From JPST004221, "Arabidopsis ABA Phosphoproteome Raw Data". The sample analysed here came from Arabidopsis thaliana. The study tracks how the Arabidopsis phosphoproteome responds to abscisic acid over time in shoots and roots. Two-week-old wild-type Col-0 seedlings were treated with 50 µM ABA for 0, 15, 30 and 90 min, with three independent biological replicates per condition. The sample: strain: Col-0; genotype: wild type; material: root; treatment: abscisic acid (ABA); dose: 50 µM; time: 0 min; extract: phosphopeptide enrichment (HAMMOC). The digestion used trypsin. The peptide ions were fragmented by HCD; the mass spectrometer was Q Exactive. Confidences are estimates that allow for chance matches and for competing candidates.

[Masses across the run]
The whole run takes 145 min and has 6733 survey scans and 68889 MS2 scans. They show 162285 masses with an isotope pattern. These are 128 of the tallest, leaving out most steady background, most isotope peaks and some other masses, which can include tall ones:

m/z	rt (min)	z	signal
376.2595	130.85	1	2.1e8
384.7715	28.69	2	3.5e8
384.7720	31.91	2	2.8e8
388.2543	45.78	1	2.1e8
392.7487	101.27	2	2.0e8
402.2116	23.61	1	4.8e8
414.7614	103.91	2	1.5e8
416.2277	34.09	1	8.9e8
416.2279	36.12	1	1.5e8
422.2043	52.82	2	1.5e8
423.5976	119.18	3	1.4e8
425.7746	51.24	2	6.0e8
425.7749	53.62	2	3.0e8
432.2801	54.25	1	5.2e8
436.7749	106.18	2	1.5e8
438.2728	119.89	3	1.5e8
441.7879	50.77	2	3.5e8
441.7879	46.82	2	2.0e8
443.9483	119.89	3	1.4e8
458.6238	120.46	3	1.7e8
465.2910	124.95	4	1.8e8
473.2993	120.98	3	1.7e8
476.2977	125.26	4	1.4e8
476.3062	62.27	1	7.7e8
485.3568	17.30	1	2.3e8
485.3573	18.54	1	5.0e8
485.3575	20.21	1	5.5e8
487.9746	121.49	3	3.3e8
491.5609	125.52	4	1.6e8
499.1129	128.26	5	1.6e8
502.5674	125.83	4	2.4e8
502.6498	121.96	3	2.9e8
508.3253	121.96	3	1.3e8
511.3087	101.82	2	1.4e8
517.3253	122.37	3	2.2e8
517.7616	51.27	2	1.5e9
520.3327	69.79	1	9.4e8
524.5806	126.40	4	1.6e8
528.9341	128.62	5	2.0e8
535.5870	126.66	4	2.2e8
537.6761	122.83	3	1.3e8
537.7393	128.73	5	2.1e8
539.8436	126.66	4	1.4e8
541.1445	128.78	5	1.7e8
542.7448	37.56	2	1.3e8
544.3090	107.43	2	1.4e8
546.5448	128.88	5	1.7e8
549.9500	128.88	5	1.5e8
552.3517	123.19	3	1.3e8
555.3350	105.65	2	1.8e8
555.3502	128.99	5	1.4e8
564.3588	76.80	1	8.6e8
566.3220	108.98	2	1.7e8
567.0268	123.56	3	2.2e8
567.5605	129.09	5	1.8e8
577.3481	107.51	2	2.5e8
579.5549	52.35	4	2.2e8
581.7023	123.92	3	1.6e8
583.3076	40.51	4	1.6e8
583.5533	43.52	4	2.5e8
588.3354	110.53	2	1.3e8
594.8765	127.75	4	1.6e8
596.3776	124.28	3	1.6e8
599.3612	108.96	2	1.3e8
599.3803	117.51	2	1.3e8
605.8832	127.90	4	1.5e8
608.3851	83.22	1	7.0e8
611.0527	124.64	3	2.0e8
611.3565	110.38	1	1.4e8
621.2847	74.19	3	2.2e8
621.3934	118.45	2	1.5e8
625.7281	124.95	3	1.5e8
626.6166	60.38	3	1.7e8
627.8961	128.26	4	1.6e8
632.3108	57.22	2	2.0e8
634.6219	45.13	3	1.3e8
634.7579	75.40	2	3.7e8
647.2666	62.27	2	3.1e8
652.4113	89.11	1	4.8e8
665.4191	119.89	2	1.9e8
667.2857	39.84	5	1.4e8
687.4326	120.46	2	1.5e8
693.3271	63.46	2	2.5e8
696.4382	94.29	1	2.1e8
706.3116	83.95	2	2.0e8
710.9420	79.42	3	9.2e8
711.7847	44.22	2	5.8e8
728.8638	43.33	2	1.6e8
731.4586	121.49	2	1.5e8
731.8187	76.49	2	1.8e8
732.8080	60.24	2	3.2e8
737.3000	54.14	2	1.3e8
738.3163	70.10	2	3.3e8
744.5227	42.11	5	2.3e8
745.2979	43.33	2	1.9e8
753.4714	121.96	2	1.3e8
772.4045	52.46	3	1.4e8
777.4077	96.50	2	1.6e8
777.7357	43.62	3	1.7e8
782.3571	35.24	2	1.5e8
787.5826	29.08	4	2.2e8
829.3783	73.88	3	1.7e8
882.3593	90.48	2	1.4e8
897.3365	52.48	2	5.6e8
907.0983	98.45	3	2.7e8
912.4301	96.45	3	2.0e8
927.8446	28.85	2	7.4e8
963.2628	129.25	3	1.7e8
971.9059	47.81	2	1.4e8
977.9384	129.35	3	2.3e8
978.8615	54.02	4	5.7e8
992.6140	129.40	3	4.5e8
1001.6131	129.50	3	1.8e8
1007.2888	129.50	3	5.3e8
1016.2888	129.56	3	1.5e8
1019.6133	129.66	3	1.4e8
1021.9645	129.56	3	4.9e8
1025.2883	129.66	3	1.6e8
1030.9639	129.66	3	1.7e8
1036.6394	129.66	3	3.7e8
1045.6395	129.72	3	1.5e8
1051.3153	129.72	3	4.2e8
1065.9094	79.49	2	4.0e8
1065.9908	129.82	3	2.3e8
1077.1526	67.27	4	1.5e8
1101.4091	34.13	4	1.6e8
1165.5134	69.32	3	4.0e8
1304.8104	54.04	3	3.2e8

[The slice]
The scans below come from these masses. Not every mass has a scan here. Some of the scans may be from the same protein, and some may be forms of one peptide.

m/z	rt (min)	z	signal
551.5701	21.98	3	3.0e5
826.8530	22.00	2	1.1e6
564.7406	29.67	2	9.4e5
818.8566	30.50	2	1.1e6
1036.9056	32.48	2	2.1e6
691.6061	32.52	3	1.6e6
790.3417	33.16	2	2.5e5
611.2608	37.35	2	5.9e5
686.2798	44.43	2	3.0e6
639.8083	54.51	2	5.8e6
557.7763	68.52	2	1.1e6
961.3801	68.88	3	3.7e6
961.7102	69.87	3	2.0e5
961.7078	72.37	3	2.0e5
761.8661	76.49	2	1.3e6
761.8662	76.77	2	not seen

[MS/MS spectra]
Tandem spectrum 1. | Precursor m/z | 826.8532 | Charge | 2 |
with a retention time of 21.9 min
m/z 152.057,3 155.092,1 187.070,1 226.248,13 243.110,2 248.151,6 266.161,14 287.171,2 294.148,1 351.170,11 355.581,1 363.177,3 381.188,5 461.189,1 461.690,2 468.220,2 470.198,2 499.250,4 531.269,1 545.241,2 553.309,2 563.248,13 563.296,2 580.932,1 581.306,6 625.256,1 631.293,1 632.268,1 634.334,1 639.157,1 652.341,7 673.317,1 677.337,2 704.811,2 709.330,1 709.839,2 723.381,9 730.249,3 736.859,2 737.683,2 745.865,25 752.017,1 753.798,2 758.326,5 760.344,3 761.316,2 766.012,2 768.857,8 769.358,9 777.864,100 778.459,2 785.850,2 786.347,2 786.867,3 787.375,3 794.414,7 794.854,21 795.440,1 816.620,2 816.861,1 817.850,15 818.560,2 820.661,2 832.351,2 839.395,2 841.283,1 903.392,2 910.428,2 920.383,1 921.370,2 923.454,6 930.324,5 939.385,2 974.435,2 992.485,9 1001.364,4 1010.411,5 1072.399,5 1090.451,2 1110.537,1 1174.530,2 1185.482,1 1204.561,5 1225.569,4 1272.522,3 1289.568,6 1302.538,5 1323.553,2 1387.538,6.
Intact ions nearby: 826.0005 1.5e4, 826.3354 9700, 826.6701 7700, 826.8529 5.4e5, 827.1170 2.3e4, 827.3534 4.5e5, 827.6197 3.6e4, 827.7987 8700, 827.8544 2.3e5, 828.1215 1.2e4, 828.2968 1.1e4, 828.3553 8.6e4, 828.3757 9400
Explained peaks: 248.151 b2-H2O+, 266.161 b2+, 287.171 y3-CH4SO+, 294.148 y2+, 351.170 y3+, 363.177 b3-H2O+, 381.188 b3+, 468.220 b4+, 499.250 y5-CH4SO+, 545.241 y5-H2O+, 553.309 a5+, 563.248 y5+, 563.296 b5-H2O+, 581.306 b5+, 631.293 b13-H3PO4++, 632.268 y6-H3PO4+, 634.334 b6-H2O+, 652.341 b6+, 704.811 b14-H3PO4++, 709.330 y14-H3PO4++, 723.381 b7+, 730.249 y6+, 753.798 b14++, 758.326 y14++, 761.316 y7-H3PO4+, 777.864 p-H3PO4++, 794.414 b8+, 794.854 p-CH4SO++, 817.850 p-H2O++, 832.351 y8-H3PO4+, 841.283 y7-H2O+, 903.392 y9-H3PO4+, 923.454 b9+, 930.324 y8+, 974.435 y10-H3PO4+, 992.485 b10-H3PO4+, 1001.364 y9+, 1072.399 y10+, 1090.451 b10+, 1174.530 y12-H3PO4+, 1185.482 y11+, 1204.561 b12-H3PO4+, 1272.522 y12+, 1289.568 y13-H3PO4+, 1302.538 b12+, 1323.553 y13-CH4SO+, 1387.538 y13+
Putative peptide: HKDSLAAAES(ph)PDGM(ox)K
Estimated probability: 99%

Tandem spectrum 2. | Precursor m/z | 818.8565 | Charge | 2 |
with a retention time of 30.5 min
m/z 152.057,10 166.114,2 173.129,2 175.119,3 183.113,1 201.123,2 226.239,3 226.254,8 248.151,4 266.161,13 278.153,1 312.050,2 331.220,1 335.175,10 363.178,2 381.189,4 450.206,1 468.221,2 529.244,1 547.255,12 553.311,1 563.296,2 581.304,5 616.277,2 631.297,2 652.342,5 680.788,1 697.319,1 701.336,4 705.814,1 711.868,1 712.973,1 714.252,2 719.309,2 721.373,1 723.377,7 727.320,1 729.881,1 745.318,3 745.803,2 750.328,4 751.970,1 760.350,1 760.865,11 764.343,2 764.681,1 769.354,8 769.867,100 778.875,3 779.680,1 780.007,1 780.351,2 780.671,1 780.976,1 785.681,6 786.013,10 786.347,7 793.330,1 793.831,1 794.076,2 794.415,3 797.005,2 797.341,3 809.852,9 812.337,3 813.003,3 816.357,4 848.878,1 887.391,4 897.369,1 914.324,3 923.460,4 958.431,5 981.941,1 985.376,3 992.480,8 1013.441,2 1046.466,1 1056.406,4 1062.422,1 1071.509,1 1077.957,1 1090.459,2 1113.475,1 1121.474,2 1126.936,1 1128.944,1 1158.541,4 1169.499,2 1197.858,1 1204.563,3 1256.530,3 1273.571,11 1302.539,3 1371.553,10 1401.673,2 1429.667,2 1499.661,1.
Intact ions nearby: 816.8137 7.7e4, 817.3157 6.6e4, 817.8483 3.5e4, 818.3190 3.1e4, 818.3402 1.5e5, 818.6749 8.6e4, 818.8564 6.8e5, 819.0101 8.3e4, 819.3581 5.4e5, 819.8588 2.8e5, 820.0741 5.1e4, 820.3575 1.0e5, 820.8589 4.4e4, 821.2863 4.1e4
Relative to scan 1, this peptide measures about 15.99 Da lighter. The peaks in common include scan 1's b4+, b5+, b6+, b7+, b8+, b9+, b10+ and b12+. Shifted by that mass, divided by the ion's charge: that scan's b14++ to 745.803, y2+ to 278.153, y3+ to 335.175, y5+ to 547.255, y6+ to 714.252.
Explained peaks: 173.129 internal SL-CO, 183.113 internal SL-H2O, 201.123 internal SL, 248.151 b2-H2O+, 266.161 b2+, 278.153 y2+, 335.175 y3+, 363.178 b3-H2O+, 381.189 b3+, 450.206 y4+, 468.221 b4+, 529.244 y5-H2O+, 547.255 y5+, 553.311 a5+, 563.296 b5-H2O+, 581.304 b5+, 616.277 y6-H3PO4+, 631.297 b13-H3PO4++, 652.342 b6+, 701.336 y14-H3PO4++, 714.252 y6+, 723.377 b7+, 745.318 y7-H3PO4+, 745.803 b14++, 750.328 y14++, 769.867 p-H3PO4++, 794.415 b8+, 809.852 p-H2O++, 816.357 y8-H3PO4+, 887.391 y9-H3PO4+, 914.324 y8+, 923.460 b9+, 958.431 y10-H3PO4+, 985.376 y9+, 992.480 b10-H3PO4+, 1056.406 y10+, 1071.509 y11-H3PO4+, 1090.459 b10+, 1158.541 y12-H3PO4+, 1169.499 y11+, 1204.563 b12-H3PO4+, 1256.530 y12+, 1273.571 y13-H3PO4+, 1302.539 b12+, 1371.553 y13+, 1401.673 y14-H3PO4+, 1499.661 y14+
Putative peptide: HKDSLAAAES(ph)PDGMK
Estimated probability: 99%

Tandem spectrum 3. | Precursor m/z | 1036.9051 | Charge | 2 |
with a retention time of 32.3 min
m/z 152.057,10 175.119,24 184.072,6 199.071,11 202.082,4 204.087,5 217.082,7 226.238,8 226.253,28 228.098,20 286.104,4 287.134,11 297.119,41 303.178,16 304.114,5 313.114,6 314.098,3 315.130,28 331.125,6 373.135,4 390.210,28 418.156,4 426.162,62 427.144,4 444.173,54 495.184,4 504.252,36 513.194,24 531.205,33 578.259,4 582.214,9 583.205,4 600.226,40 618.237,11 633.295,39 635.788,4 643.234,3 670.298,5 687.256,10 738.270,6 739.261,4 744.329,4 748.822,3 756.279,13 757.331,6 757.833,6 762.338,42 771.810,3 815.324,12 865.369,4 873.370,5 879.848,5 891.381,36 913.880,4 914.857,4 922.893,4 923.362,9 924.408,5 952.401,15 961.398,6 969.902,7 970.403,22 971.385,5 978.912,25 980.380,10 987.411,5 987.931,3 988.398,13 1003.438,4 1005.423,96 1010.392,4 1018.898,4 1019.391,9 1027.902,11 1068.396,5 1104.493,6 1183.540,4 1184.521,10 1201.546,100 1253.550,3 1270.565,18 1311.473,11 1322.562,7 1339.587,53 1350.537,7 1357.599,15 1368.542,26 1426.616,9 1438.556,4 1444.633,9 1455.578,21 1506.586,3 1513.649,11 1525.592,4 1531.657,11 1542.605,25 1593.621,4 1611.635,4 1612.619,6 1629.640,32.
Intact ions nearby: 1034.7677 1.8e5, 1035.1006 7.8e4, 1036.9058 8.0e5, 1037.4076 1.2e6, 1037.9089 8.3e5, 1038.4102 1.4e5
Explained peaks: 175.119 y1+, 184.072 internal NS-H2O, 199.071 internal SE-H2O, 202.082 internal NS, 217.082 internal SE, 228.098 b2+, 286.104 internal SES-H2O, 287.134 a3+, 297.119 b3-H2O+, 303.178 y2+, 304.114 internal SES, 313.114 internal NSE-H2O, 315.130 b3+, 331.125 internal NSE, 373.135 internal NEE, 390.210 y3+, 418.156 internal NSES, 426.162 b4-H2O+, 427.144 b4-NH3+, 444.173 b4+, 504.252 y4+, 513.194 b5-H2O+, 531.205 b5+, 600.226 b6-H2O+, 618.237 b6+, 633.295 y5+, 635.788 y11-H3PO4++, 687.256 b7-H2O+, 744.329 y6-H2O+, 762.338 y6+, 771.810 y13++, 815.324 y14++, 873.370 y7-H2O+, 879.848 y15++, 891.381 y7+, 923.362 y16++, 970.403 b10-H3PO4+, 971.385 y17-H2O++, 980.380 y17++, 987.411 y8-H2O+, 988.398 y8-NH3+, 1005.423 y8+, 1027.902 p-H2O++, 1068.396 b10+, 1104.493 y9+, 1183.540 y10-H2O+, 1184.521 y10-NH3+, 1201.546 y10+, 1270.565 y11-H3PO4+, 1311.473 b12+, 1350.537 y11-H2O+, 1357.599 y12-H3PO4+, 1368.542 y11+, 1438.556 y12-NH3+, 1444.633 y13-H3PO4+, 1455.578 y12+, 1525.592 y13-NH3+, 1531.657 y14-H3PO4+, 1542.605 y13+, 1611.635 y14-H2O+, 1612.619 y14-NH3+, 1629.640 y14+
Putative peptide: (ac)-ANSESSSS(ph)PVNEEENSQR
Estimated probability: 99%

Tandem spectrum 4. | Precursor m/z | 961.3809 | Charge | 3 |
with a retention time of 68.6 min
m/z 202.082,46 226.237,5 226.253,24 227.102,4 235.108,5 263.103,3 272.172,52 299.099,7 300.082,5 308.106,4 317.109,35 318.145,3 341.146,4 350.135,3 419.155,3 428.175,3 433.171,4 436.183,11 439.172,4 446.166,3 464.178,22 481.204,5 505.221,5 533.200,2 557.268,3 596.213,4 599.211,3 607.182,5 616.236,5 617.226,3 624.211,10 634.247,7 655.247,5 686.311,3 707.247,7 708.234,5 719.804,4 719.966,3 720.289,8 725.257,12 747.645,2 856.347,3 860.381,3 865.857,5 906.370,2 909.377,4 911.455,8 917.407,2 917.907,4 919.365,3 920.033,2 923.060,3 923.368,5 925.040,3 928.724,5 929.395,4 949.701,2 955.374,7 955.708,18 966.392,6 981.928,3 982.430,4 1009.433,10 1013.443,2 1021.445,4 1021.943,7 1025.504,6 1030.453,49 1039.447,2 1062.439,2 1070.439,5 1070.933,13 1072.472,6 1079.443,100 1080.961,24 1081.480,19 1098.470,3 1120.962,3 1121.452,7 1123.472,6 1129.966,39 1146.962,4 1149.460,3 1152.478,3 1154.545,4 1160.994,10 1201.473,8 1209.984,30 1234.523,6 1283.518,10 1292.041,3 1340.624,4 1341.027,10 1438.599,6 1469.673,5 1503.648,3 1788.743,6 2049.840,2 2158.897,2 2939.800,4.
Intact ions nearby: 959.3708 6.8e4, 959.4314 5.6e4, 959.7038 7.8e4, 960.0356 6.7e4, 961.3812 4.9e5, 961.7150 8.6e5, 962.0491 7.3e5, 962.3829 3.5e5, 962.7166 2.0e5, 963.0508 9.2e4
Explained peaks: 202.082 b2+, 227.102 internal PE, 235.108 internal DF-CO, 263.103 internal DF, 272.172 y2+, 299.099 b3-H2O+, 300.082 b3-NH3+, 308.106 internal FC(cam), 317.109 b3+, 341.146 internal PEN, 350.135 internal SDF, 428.175 internal PENS, 436.183 a4+, 439.172 y3+, 446.166 b4-H2O+, 464.178 b4+, 505.221 y8++, 557.268 y5-H3PO4+, 596.213 a5+, 607.182 b5-NH3+, 624.211 b5+, 655.247 y5+, 686.311 y6-H3PO4+, 707.247 b6-H2O+, 708.234 b6-NH3+, 719.804 y11++, 720.289 internal PENSYE, 725.257 b6+, 860.381 y14-H3PO4++, 865.857 y13++, 909.377 y14++, 911.455 y8-H3PO4+, 917.407 y15-H3PO4++, 917.907 y15-H3PO4++ isotope, 923.368 y22+++, 928.724 p-H3PO4+++, 955.374 p-H2O+++, 955.708 p-NH3+++, 966.392 y15++, 981.928 y16-H3PO4++, 982.430 y16-H3PO4++ isotope, 1009.433 y8+, 1025.504 y9-H3PO4+, 1030.453 y17-H3PO4++, 1070.439 y17-H2O++, 1070.933 y17-NH3++, 1079.443 y17++, 1120.962 y18-H2O++, 1121.452 y18-NH3++, 1123.472 y9+, 1129.966 y18++, 1149.460 b19-NH3++, 1154.545 y10-H3PO4+, 1160.994 y19-H3PO4++, 1201.473 y19-NH3++, 1209.984 y19++, 1234.523 y10-H2O+, 1283.518 y20++, 1292.041 y21-H3PO4++, 1340.624 y11-H3PO4+, 1341.027 y21++, 1438.599 y11+, 1469.673 y12-H3PO4+
Putative peptide: NSDFC(cam)TPENSYEWENPKESES(ph)PR
Estimated probability: 99%

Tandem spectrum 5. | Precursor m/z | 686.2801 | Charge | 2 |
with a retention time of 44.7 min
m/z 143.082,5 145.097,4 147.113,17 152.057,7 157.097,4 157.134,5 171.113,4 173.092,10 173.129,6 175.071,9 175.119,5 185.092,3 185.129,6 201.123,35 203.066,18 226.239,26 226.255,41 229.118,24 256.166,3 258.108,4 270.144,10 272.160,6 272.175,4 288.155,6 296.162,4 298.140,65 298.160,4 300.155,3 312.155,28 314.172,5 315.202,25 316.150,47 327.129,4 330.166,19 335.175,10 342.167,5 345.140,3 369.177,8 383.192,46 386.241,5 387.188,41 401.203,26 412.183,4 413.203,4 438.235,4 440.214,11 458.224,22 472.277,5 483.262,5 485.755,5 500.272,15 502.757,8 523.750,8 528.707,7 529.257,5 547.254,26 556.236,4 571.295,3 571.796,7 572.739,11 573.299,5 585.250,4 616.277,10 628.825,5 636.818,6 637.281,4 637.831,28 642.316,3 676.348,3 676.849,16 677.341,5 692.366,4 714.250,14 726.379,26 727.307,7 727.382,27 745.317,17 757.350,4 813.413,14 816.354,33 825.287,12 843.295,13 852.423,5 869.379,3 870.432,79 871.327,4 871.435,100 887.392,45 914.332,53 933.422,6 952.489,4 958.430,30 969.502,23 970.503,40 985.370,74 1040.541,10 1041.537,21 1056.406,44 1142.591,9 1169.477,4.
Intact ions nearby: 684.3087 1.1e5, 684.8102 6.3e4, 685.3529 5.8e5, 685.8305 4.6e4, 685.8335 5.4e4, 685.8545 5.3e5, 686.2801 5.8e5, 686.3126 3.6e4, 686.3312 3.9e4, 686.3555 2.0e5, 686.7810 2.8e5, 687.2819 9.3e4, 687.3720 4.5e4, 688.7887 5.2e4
Compared with scan 2, this peptide measures about 265.15 Da lighter. Shared peaks include that scan's y3+, y5+, y6+, y8+, y9+ and y10+. Shifted by that mass: that scan's b4+ to 203.066 (b2+ here), b5+ to 316.150 (b3+ here), b6+ to 387.188 (b4+ here), b7+ to 458.224 (b5+ here), b8+ to 529.257 (b6+ here).
Explained peaks: 143.082 internal AA, 147.113 y1+, 157.134 internal LA-CO, 173.129 internal SL-CO, 175.071 a2+, 185.129 internal LA, 201.123 internal SL, 203.066 b2+, 256.166 internal LAA, 272.160 internal SLA, 288.155 a3+, 298.140 b3-H2O+, 316.150 b3+, 335.175 y3+, 369.177 b4-H2O+, 387.188 b4+, 440.214 b5-H2O+, 458.224 b5+, 528.707 y10++, 529.257 b6+, 547.254 y5+, 585.250 y11++, 616.277 y6-H3PO4+, 714.250 y6+, 745.317 y7-H3PO4+, 816.354 y8-H3PO4+, 843.295 y7+, 887.392 y9-H3PO4+, 914.332 y8+, 958.430 y10-H3PO4+, 985.370 y9+, 1056.406 y10+
Putative peptide: DSLAAAES(ph)PDGMK
Estimated probability: 99%
Likely interfering peptide: DLTAVGSPENAPAK [z=2] - 229.118 b2+, 315.202 y3+, 330.166 b3+, 386.241 y4+, 401.203 b4+, 500.272 b5+, 726.379 y7+, 813.413 y8+, 870.432 y9+, 969.502 y10+, 1040.541 y11+

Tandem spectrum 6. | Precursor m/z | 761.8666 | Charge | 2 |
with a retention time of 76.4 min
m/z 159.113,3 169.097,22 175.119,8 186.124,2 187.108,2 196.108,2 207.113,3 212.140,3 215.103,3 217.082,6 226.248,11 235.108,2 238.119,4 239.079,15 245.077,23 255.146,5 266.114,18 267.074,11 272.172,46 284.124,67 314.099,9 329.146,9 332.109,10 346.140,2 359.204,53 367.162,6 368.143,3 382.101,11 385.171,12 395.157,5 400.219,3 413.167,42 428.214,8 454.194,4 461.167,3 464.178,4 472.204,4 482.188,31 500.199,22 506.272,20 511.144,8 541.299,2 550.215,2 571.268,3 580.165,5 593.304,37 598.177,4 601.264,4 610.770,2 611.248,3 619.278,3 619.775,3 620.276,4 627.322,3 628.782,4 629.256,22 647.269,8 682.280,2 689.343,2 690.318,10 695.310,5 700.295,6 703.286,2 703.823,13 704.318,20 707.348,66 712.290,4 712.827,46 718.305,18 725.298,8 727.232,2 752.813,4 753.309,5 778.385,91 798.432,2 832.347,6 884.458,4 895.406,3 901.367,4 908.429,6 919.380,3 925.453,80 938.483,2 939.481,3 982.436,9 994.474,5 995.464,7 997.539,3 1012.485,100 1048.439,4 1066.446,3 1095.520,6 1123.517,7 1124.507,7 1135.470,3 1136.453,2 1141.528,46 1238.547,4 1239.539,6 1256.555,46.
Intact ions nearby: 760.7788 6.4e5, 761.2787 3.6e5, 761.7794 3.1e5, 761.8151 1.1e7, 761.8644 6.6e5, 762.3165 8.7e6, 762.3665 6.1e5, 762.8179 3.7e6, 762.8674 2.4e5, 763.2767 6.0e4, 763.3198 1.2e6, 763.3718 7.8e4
Explained peaks: 175.119 y1+, 187.108 a2+, 215.103 b2+, 329.146 b3+, 400.219 a4+, 428.214 b4+, 541.299 b5+, 627.322 y6-H3PO4+, 725.298 y6+, 798.432 b8+, 884.458 y9-H3PO4+, 895.406 y8+, 982.436 y9+, 997.539 y10-H3PO4+, 1095.520 y10+
Putative peptide: DVNVISGLPANTS(ph)R
Estimated probability: 40%
Runners-up: DVNVIS(ph)GLPANTSR, 40%; DVNVISGLPANT(ph)SR, 10%

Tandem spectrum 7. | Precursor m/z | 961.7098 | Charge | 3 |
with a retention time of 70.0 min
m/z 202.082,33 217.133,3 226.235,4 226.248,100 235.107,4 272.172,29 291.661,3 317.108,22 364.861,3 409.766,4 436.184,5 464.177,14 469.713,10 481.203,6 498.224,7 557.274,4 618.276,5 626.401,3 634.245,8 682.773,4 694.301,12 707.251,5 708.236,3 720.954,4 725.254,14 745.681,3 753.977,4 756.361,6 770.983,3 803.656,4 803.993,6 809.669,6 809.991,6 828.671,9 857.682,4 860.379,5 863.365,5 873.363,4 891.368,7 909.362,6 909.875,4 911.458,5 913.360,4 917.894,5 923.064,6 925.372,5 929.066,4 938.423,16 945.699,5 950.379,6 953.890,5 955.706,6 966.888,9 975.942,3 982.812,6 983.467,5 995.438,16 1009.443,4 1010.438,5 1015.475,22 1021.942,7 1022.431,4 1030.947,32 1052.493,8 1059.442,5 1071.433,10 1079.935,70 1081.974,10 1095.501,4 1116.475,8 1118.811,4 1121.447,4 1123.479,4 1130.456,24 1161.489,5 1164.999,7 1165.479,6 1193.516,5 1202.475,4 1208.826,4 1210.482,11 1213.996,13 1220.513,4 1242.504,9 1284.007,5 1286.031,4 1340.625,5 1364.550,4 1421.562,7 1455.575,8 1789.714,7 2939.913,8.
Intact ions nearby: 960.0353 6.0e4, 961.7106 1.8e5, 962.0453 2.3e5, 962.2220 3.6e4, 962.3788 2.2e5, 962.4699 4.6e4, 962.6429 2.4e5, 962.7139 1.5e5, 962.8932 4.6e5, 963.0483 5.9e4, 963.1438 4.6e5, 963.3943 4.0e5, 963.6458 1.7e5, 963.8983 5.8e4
Relative to scan 4, the neutral mass is about 0.99 Da heavier. The peaks in common include scan 4's b2+, b3+, b4+, b6+, y2+, y8+, y9+ and y14++. Shifted by that mass, divided by the ion's charge: that scan's y15++ to 966.888, y17++ to 1079.935, y18++ to 1130.456, y19++ to 1210.482, y20++ to 1284.007.
Explained peaks: 202.082 b2+, 272.172 y2+, 317.108 b3+, 436.184 a4+, 464.177 b4+, 557.274 y5-H3PO4+, 707.251 b6-H2O+, 708.236 b6-NH3+, 725.254 b6+, 860.379 y14-H3PO4++, 909.362 y14++, 911.458 y8-H3PO4+, 917.894 y15-H3PO4++, 955.706 p-H2O+++, 966.888 y15++, 1009.443 y8+, 1010.438 y8+ isotope, 1030.947 y17-H3PO4++, 1071.433 y17-NH3++, 1079.935 y17++, 1121.447 y18-H2O++, 1123.479 y9+, 1130.456 y18++, 1161.489 y19-H3PO4++, 1210.482 y19++, 1284.007 y20++, 1340.625 y11-H3PO4+, 1421.562 y11-NH3+
Putative peptide: NSDFC(cam)TPEN(deam)SYEWENPKES(ph)ESPR
Estimated probability: 90%

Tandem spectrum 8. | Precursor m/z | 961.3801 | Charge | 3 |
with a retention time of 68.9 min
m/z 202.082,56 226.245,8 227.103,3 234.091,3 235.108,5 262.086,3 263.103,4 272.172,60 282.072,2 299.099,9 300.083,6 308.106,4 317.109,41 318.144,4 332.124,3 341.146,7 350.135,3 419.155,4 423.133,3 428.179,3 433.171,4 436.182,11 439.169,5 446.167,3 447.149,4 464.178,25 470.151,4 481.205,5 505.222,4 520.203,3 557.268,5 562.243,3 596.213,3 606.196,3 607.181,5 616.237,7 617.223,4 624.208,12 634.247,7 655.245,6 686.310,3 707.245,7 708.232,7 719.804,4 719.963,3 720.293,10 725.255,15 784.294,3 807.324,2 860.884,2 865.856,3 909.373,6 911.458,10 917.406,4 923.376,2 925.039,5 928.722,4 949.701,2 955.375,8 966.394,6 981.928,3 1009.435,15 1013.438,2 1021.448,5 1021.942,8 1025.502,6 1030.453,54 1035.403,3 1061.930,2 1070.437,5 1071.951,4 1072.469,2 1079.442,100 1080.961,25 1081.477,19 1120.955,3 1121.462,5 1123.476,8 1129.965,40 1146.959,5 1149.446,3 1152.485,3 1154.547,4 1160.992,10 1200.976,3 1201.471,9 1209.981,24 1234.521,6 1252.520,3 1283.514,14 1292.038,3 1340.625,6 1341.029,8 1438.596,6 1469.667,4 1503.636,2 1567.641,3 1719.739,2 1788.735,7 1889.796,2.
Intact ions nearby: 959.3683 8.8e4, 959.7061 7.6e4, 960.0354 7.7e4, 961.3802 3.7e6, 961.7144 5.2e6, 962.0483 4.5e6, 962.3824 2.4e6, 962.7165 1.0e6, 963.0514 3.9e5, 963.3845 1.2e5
Same precursor as scan 4 and at about the same time. The peaks in common include that scan's y13++, y14++, y15++, y17++, y18++, y19++, y20++ and y21++.
Explained peaks: 202.082 b2+, 227.103 internal PE, 234.091 internal C(cam)T-CO, 235.108 internal DF-CO, 262.086 internal C(cam)T, 263.103 internal DF, 272.172 y2+, 299.099 b3-H2O+, 300.083 b3-NH3+, 308.106 internal FC(cam), 317.109 b3+, 332.124 internal SDF-H2O, 341.146 internal PEN, 350.135 internal SDF, 423.133 internal DFC(cam), 428.179 internal PENS, 436.182 a4+, 439.169 y3+, 446.167 b4-H2O+, 447.149 b4-NH3+, 464.178 b4+, 505.222 y8++, 557.268 y5-H3PO4+, 562.243 y9++, 596.213 a5+, 606.196 b5-H2O+, 607.181 b5-NH3+, 624.208 b5+, 655.245 y5+, 686.310 y6-H3PO4+, 707.245 b6-H2O+, 708.232 b6-NH3+, 719.804 y11++, 725.255 b6+, 784.294 y6+, 865.856 y13++, 909.373 y14++, 911.458 y8-H3PO4+, 917.406 y15-H3PO4++, 928.722 p-H3PO4+++, 955.375 p-H2O+++, 966.394 y15++, 981.928 y16-H3PO4++, 1009.435 y8+, 1025.502 y9-H3PO4+, 1030.453 y17-H3PO4++, 1070.437 y17-H2O++, 1079.442 y17++, 1120.955 y18-H2O++, 1121.462 y18-NH3++, 1123.476 y9+, 1129.965 y18++, 1149.446 b19-NH3++, 1154.547 y10-H3PO4+, 1160.992 y19-H3PO4++, 1200.976 y19-H2O++, 1201.471 y19-NH3++, 1209.981 y19++, 1252.520 y10+, 1283.514 y20++, 1292.038 y21-H3PO4++, 1340.625 y11-H3PO4+, 1341.029 y21++, 1438.596 y11+, 1469.667 y12-H3PO4+, 1567.641 y12+
Putative peptide: NSDFC(cam)TPENSYEWENPKESES(ph)PR
Estimated probability: 99%

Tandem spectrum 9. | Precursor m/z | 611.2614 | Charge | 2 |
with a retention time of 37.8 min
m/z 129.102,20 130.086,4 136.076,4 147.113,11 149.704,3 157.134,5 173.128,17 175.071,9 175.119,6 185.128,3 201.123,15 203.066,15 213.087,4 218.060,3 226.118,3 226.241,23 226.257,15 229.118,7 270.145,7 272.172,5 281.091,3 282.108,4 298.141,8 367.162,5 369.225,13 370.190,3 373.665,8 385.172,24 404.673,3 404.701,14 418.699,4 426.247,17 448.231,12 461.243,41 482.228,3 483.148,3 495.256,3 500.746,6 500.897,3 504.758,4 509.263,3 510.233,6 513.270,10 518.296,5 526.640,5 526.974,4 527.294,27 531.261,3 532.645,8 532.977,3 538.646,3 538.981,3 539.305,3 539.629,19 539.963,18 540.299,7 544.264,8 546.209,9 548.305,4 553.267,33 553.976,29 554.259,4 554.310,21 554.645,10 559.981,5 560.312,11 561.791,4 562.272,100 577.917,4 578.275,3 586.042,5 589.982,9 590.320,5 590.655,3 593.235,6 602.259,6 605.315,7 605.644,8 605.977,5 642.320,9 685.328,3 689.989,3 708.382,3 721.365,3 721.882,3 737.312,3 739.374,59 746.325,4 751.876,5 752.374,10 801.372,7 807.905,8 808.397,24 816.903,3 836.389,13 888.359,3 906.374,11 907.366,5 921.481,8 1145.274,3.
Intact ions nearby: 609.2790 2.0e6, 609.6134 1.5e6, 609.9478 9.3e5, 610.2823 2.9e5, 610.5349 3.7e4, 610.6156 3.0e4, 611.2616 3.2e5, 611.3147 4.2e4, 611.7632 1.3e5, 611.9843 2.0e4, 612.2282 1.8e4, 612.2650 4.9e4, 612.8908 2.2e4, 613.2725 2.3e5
Explained peaks: 173.128 internal SL-CO, 175.071 a2+, 175.119 y1+, 201.123 internal SL, 203.066 b2+, 213.087 internal PD, 272.172 y2+, 281.091 internal LS(ph), 298.141 b3-H2O+, 369.225 y3+, 370.190 y7++, 385.172 b4-H3PO4+, 404.701 y8-H3PO4++, 426.247 y4+, 461.243 y9-H3PO4++, 482.228 b5-H3PO4+, 483.148 b4+, 504.758 y10-H3PO4++, 510.233 y9++, 527.294 y5+, 562.272 p-H3PO4++, 602.259 p-H2O++, 642.320 y6+, 721.365 y7-H2O+, 739.374 y7+, 808.397 y8-H3PO4+, 888.359 y8-H2O+, 906.374 y8+, 921.481 y9-H3PO4+
Putative peptide: DSLS(ph)PDTGPPR
Estimated probability: 99%

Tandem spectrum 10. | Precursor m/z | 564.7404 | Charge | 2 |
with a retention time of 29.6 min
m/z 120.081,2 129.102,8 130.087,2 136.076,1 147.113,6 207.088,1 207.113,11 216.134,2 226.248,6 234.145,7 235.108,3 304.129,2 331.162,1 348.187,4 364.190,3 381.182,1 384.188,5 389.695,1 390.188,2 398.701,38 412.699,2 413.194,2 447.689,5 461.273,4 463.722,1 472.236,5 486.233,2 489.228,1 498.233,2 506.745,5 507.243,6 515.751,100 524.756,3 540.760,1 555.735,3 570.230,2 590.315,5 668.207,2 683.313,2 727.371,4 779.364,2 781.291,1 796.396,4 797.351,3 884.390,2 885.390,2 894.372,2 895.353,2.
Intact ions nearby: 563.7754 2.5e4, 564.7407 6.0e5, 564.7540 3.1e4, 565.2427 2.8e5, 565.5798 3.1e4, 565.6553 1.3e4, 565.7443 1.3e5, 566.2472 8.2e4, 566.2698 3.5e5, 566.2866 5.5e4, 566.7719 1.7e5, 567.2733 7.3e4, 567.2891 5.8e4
Explained peaks: 120.081 Imm-F, 129.102 y1-H2O+, 130.087 y1-NH3+, 147.113 y1+, 207.113 a2+, 216.134 y2-H2O+, 234.145 y2+, 235.108 b2+, 304.129 b3-H3PO4+, 331.162 y3-NH3+, 348.187 y3+, 364.190 y6++, 398.701 y7-H3PO4++, 447.689 y7++, 461.273 y4+, 472.236 y8-H3PO4++, 515.751 p-H3PO4++, 555.735 p-H2O++, 570.230 b5-H3PO4+, 590.315 y5+, 668.207 b5+, 683.313 b6-H3PO4+, 727.371 y6+, 781.291 b6+, 796.396 y7-H3PO4+, 797.351 b7-H3PO4+, 884.390 b8-H3PO4+, 885.390 b8-H3PO4+ isotope, 894.372 y7+
Putative peptide: SFS(ph)HELNSK
Estimated probability: 99%

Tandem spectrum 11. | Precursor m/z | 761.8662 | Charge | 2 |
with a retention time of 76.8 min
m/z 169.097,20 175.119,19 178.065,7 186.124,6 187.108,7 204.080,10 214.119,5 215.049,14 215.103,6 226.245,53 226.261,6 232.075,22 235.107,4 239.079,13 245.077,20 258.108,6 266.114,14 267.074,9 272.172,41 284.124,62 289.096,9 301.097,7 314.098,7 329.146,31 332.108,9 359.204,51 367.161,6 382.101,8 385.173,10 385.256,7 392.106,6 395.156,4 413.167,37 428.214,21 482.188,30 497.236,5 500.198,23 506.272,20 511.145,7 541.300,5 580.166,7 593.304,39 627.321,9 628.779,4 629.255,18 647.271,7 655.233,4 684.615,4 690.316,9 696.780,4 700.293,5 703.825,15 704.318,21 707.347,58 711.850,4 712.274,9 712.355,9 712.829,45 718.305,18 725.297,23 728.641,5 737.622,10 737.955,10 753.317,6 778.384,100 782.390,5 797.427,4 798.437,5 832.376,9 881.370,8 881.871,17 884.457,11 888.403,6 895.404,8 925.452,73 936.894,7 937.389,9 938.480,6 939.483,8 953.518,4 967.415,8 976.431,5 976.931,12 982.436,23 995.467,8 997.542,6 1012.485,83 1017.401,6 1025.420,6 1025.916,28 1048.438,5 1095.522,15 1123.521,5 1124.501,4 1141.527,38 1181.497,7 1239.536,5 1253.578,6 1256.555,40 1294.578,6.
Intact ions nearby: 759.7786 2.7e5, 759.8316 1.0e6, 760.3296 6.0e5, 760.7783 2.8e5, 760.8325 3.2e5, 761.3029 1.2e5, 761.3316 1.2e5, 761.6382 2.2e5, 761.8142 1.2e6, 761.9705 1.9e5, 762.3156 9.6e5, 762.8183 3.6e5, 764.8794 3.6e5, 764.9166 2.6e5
Explained peaks: 175.119 y1+, 187.108 a2+, 215.103 b2+, 329.146 b3+, 428.214 b4+, 541.300 b5+, 627.321 y6-H3PO4+, 725.297 y6+, 797.427 y8-H3PO4+, 798.437 b8+, 884.457 y9-H3PO4+, 895.404 y8+, 982.436 y9+, 997.542 y10-H3PO4+, 1095.522 y10+
Putative peptide: DVNVISGLPANTS(ph)R
Estimated probability: 75%
Runners-up: DVNVISGLPANT(ph)SR, 15%

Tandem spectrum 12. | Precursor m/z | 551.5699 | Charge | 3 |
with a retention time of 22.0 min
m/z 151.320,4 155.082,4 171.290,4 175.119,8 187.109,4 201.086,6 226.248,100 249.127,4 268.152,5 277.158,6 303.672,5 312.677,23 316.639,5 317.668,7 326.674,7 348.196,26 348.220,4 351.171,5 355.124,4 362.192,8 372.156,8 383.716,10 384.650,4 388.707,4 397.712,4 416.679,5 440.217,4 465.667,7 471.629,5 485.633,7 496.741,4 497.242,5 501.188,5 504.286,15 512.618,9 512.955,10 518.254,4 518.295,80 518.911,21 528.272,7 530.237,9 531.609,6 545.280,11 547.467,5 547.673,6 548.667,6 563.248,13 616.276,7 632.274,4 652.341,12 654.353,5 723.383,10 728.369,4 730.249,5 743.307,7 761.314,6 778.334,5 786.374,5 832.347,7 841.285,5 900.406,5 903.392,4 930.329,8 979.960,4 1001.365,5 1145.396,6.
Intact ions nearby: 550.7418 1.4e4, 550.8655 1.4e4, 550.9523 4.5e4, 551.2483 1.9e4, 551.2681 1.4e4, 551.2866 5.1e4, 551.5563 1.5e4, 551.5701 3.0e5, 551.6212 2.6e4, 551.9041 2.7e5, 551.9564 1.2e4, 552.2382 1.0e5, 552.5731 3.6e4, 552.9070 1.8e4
Same neutral mass as scan 1, at another charge and at about the same time. Shared peaks include that scan's b6+, b7+, y3+, y5+, y6+, y8+ and y9+.
Explained peaks: 316.639 y6-H3PO4++, 317.668 b6-H2O++, 326.674 b6++, 351.171 y3+, 362.192 b7++, 388.707 b8-H2O++, 397.712 b8++, 416.679 y8-H3PO4++, 465.667 y8++, 496.741 b10-H3PO4++, 501.188 y9++, 518.911 p-H3PO4+++, 530.237 p-CH4SO+++, 563.248 y5+, 632.274 y6-H3PO4+, 652.341 b6+, 723.383 b7+, 730.249 y6+, 761.314 y7-H3PO4+, 832.347 y8-H3PO4+, 841.285 y7-H2O+, 903.392 y9-H3PO4+, 930.329 y8+, 1001.365 y9+
Putative peptide: HKDSLAAAES(ph)PDGM(ox)K
Estimated probability: 99%

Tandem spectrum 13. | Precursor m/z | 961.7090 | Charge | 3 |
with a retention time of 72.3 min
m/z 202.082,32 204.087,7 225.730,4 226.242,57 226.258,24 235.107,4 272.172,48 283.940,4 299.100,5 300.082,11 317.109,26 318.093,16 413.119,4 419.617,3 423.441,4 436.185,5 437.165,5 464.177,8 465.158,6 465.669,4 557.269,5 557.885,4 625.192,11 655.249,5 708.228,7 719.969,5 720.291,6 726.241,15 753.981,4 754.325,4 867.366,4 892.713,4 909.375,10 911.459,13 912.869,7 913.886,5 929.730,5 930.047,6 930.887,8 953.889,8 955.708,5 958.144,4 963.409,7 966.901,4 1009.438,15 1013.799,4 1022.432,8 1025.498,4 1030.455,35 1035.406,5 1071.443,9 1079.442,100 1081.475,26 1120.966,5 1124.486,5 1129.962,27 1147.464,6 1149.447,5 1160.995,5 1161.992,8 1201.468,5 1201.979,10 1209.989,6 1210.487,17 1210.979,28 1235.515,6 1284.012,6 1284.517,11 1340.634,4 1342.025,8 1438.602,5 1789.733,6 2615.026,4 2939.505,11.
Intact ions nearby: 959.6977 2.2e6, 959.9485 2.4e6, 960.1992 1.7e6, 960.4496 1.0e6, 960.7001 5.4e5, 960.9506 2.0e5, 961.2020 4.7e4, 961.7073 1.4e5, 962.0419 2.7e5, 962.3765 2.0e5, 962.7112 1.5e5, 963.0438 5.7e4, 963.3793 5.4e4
Explained peaks: 202.082 b2+, 272.172 y2+, 299.100 b3-H2O+, 300.082 b3-NH3+, 317.109 b3+, 436.185 a4+, 464.177 b4+, 557.269 y5-H3PO4+, 655.249 y5+, 708.228 b6-NH3+, 909.375 y14++, 911.459 y8-H3PO4+, 955.708 p-NH3+++, 1009.438 y8+, 1025.498 y9-H3PO4+, 1030.455 y17-H3PO4++, 1079.442 y17++, 1120.966 y18-H2O++, 1129.962 y18++, 1149.447 b19-NH3++, 1160.995 y19-H3PO4++, 1201.468 y19-NH3++, 1201.979 y19-NH3++ isotope, 1209.989 y19++, 1210.487 y19++ isotope, 1210.979 y19++ 2nd isotope, 1340.634 y11-H3PO4+, 1438.602 y11+
Putative peptide: NSDFC(cam)TPENSYEWENPKESES(ph)PR picked at isotope +1
Estimated probability: 85%
Runners-up: N(deam)SDFC(cam)TPENSYEWENPKES(ph)ESPR, 10%

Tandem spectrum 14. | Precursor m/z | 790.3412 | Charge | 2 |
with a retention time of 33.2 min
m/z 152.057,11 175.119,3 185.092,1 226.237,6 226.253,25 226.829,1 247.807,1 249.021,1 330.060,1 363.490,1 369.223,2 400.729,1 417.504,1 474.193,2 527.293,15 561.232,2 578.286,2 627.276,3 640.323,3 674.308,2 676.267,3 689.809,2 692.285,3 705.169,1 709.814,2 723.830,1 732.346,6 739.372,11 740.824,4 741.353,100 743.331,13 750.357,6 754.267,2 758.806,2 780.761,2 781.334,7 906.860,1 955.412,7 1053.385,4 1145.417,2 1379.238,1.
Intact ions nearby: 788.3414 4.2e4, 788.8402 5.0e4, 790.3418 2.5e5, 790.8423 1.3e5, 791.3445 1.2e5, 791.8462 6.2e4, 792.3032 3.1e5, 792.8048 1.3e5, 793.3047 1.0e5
Relative to scan 9, the neutral mass is about 358.16 Da heavier. Recurring here: that scan's y1+, y3+, y5+ and y7+. Shifted by that mass: scan 9's b2+ to 561.232 (b5+ here).
Explained peaks: 175.119 y1+, 369.223 y3+, 474.193 b4+, 527.293 y5+, 561.232 b5+, 640.323 y12-H3PO4++, 674.308 b6+, 739.372 y7+, 741.353 p-H3PO4++, 743.331 b7-H3PO4+, 781.334 p-H2O++, 955.412 b9-H3PO4+, 1053.385 b9+
Putative peptide: SDRDSLS(ph)PDTGPPR
Estimated probability: 99%

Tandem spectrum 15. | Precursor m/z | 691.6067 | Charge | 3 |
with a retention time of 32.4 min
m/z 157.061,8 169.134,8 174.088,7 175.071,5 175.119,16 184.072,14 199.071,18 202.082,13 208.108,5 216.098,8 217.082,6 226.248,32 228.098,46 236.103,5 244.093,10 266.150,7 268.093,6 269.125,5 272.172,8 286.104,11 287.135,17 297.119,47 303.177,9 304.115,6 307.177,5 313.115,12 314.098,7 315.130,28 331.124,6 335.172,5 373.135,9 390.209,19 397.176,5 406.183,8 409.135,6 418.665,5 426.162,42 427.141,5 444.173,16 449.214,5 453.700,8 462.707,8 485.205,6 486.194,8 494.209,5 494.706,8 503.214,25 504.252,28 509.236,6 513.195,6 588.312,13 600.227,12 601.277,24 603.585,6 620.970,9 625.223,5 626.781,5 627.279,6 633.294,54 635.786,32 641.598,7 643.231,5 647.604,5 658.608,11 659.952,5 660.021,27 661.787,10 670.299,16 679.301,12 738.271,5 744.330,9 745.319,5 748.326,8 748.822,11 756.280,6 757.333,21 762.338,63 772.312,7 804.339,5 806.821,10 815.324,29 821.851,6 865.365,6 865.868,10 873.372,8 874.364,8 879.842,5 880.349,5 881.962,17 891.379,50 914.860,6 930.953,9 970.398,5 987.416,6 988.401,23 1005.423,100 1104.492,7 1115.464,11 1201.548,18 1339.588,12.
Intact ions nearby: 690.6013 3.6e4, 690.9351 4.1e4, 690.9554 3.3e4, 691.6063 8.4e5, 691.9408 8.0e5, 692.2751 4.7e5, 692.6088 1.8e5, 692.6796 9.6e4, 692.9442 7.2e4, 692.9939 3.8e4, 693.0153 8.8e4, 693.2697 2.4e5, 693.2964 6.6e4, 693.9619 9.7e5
The same neutral mass as scan 3, in a different charge state and at about the same time. The peaks in common include scan 3's y5+, y6+, y7+, y8+, y9+, y10+, y14++ and y15++.
Explained peaks: 157.061 internal SS-H2O, 174.088 internal NS-CO, 175.071 internal SS, 175.119 y1+, 184.072 internal NS-H2O, 199.071 internal SE-H2O, 202.082 internal NS, 216.098 internal SQ, 217.082 internal SE, 228.098 b2+, 244.093 internal NE, 286.104 internal SES-H2O, 287.135 a3+, 297.119 b3-H2O+, 303.177 y2+, 304.115 internal SES, 313.115 internal NSE-H2O, 315.130 b3+, 331.124 internal NSE, 373.135 internal NEE, 390.209 y3+, 426.162 b4-H2O+, 427.141 b4-NH3+, 444.173 b4+, 494.209 y8-H2O++, 494.706 y8-NH3++, 503.214 y8++, 504.252 y4+, 513.195 b5-H2O+, 600.227 b6-H2O+, 601.277 y10++, 633.294 y5+, 635.786 y11-H3PO4++, 679.301 y12-H3PO4++, 744.330 y6-H2O+, 762.338 y6+, 815.324 y14++, 873.372 y7-H2O+, 879.842 y15++, 880.349 y15++ isotope, 891.379 y7+, 987.416 y8-H2O+, 988.401 y8-NH3+, 1005.423 y8+, 1104.492 y9+, 1201.548 y10+
Putative peptide: (ac)-ANSESSSS(ph)PVNEEENSQR
Estimated probability: 98%

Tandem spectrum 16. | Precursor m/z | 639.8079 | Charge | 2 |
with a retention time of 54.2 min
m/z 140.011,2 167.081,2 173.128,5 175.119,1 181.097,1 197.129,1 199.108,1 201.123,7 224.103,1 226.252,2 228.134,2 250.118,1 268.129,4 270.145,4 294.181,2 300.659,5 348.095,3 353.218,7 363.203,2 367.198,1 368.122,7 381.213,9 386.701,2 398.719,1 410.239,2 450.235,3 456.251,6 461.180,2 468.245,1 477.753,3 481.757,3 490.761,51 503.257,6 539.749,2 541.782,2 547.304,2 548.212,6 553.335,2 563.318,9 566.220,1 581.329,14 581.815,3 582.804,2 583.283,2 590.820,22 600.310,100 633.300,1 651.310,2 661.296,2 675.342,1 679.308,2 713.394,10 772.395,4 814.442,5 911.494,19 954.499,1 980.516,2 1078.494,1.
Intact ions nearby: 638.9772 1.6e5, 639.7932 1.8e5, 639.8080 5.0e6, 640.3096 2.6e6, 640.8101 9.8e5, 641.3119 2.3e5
Explained peaks: 173.128 a2+, 175.119 y1+, 181.097 internal PT-H2O, 199.108 internal PT, 201.123 b2+, 270.145 b3-H3PO4+, 300.659 y6++, 367.198 b4-H3PO4+, 368.122 b3+, 398.719 y8-H2O++, 456.251 y9++, 468.245 b5-H3PO4+, 490.761 y10-H3PO4++, 503.257 y5+, 539.749 y10++, 547.304 y11-H3PO4++, 548.212 b5-H2O+, 566.220 b5+, 581.329 b6-H3PO4+, 583.283 y6-NH3+, 590.820 p-H3PO4++, 600.310 y6+, 651.310 a6+, 661.296 b6-H2O+, 679.308 b6+, 713.394 y7+, 814.442 y8+, 911.494 y9+, 980.516 y10-H3PO4+, 1078.494 y10+
Putative peptide: SLS(ph)PTLPPSGSR
Estimated probability: 99%

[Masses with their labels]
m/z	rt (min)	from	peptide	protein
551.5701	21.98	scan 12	HKDSLAAAES(ph)PDGM(ox)K	IREH1
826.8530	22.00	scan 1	HKDSLAAAES(ph)PDGM(ox)K	IREH1
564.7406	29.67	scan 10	SFS(ph)HELNSK	IREH1 (or a close relative)
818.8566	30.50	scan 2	HKDSLAAAES(ph)PDGMK	IREH1
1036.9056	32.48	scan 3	(ac)-ANSESSSS(ph)PVNEEENSQR	PYL1
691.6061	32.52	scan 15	(ac)-ANSESSSS(ph)PVNEEENSQR	PYL1
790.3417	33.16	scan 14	SDRDSLS(ph)PDTGPPR	IREH1
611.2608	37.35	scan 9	DSLS(ph)PDTGPPR	IREH1
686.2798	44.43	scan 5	DSLAAAES(ph)PDGMK	IREH1
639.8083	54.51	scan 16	SLS(ph)PTLPPSGSR	IREH1
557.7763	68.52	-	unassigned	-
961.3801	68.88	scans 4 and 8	NSDFC(cam)TPENSYEWENPKESES(ph)PR	IREH1
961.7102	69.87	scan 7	NSDFC(cam)TPEN(deam)SYEWENPKES(ph)ESPR	IREH1
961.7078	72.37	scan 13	NSDFC(cam)TPENSYEWENPKESES(ph)PR picked at isotope +1 (modification uncertain)	IREH1
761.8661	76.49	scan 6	DVNVISGLPANTS(ph)R (site uncertain)	PYL1
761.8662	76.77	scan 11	DVNVISGLPANTS(ph)R (site uncertain)	PYL1

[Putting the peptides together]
- Scans 1, 2, 4, 5, 7, 8, 9, 10, 12, 13, 14 and 16: 7 peptides of Probable serine/threonine protein kinase IREH1 (IREH1, F4J6F6). These scans cover residues 203-228, 253-275, 296-304 and 654-668 of its 1296 residues. 1 of the peptides could also come from a close relative.
- Scans 3, 6, 11 and 15: 2 peptides of Abscisic acid receptor PYL1 (PYL1, Q8VZS8). These scans cover residues 2-19 and 107-120 of its 221 residues.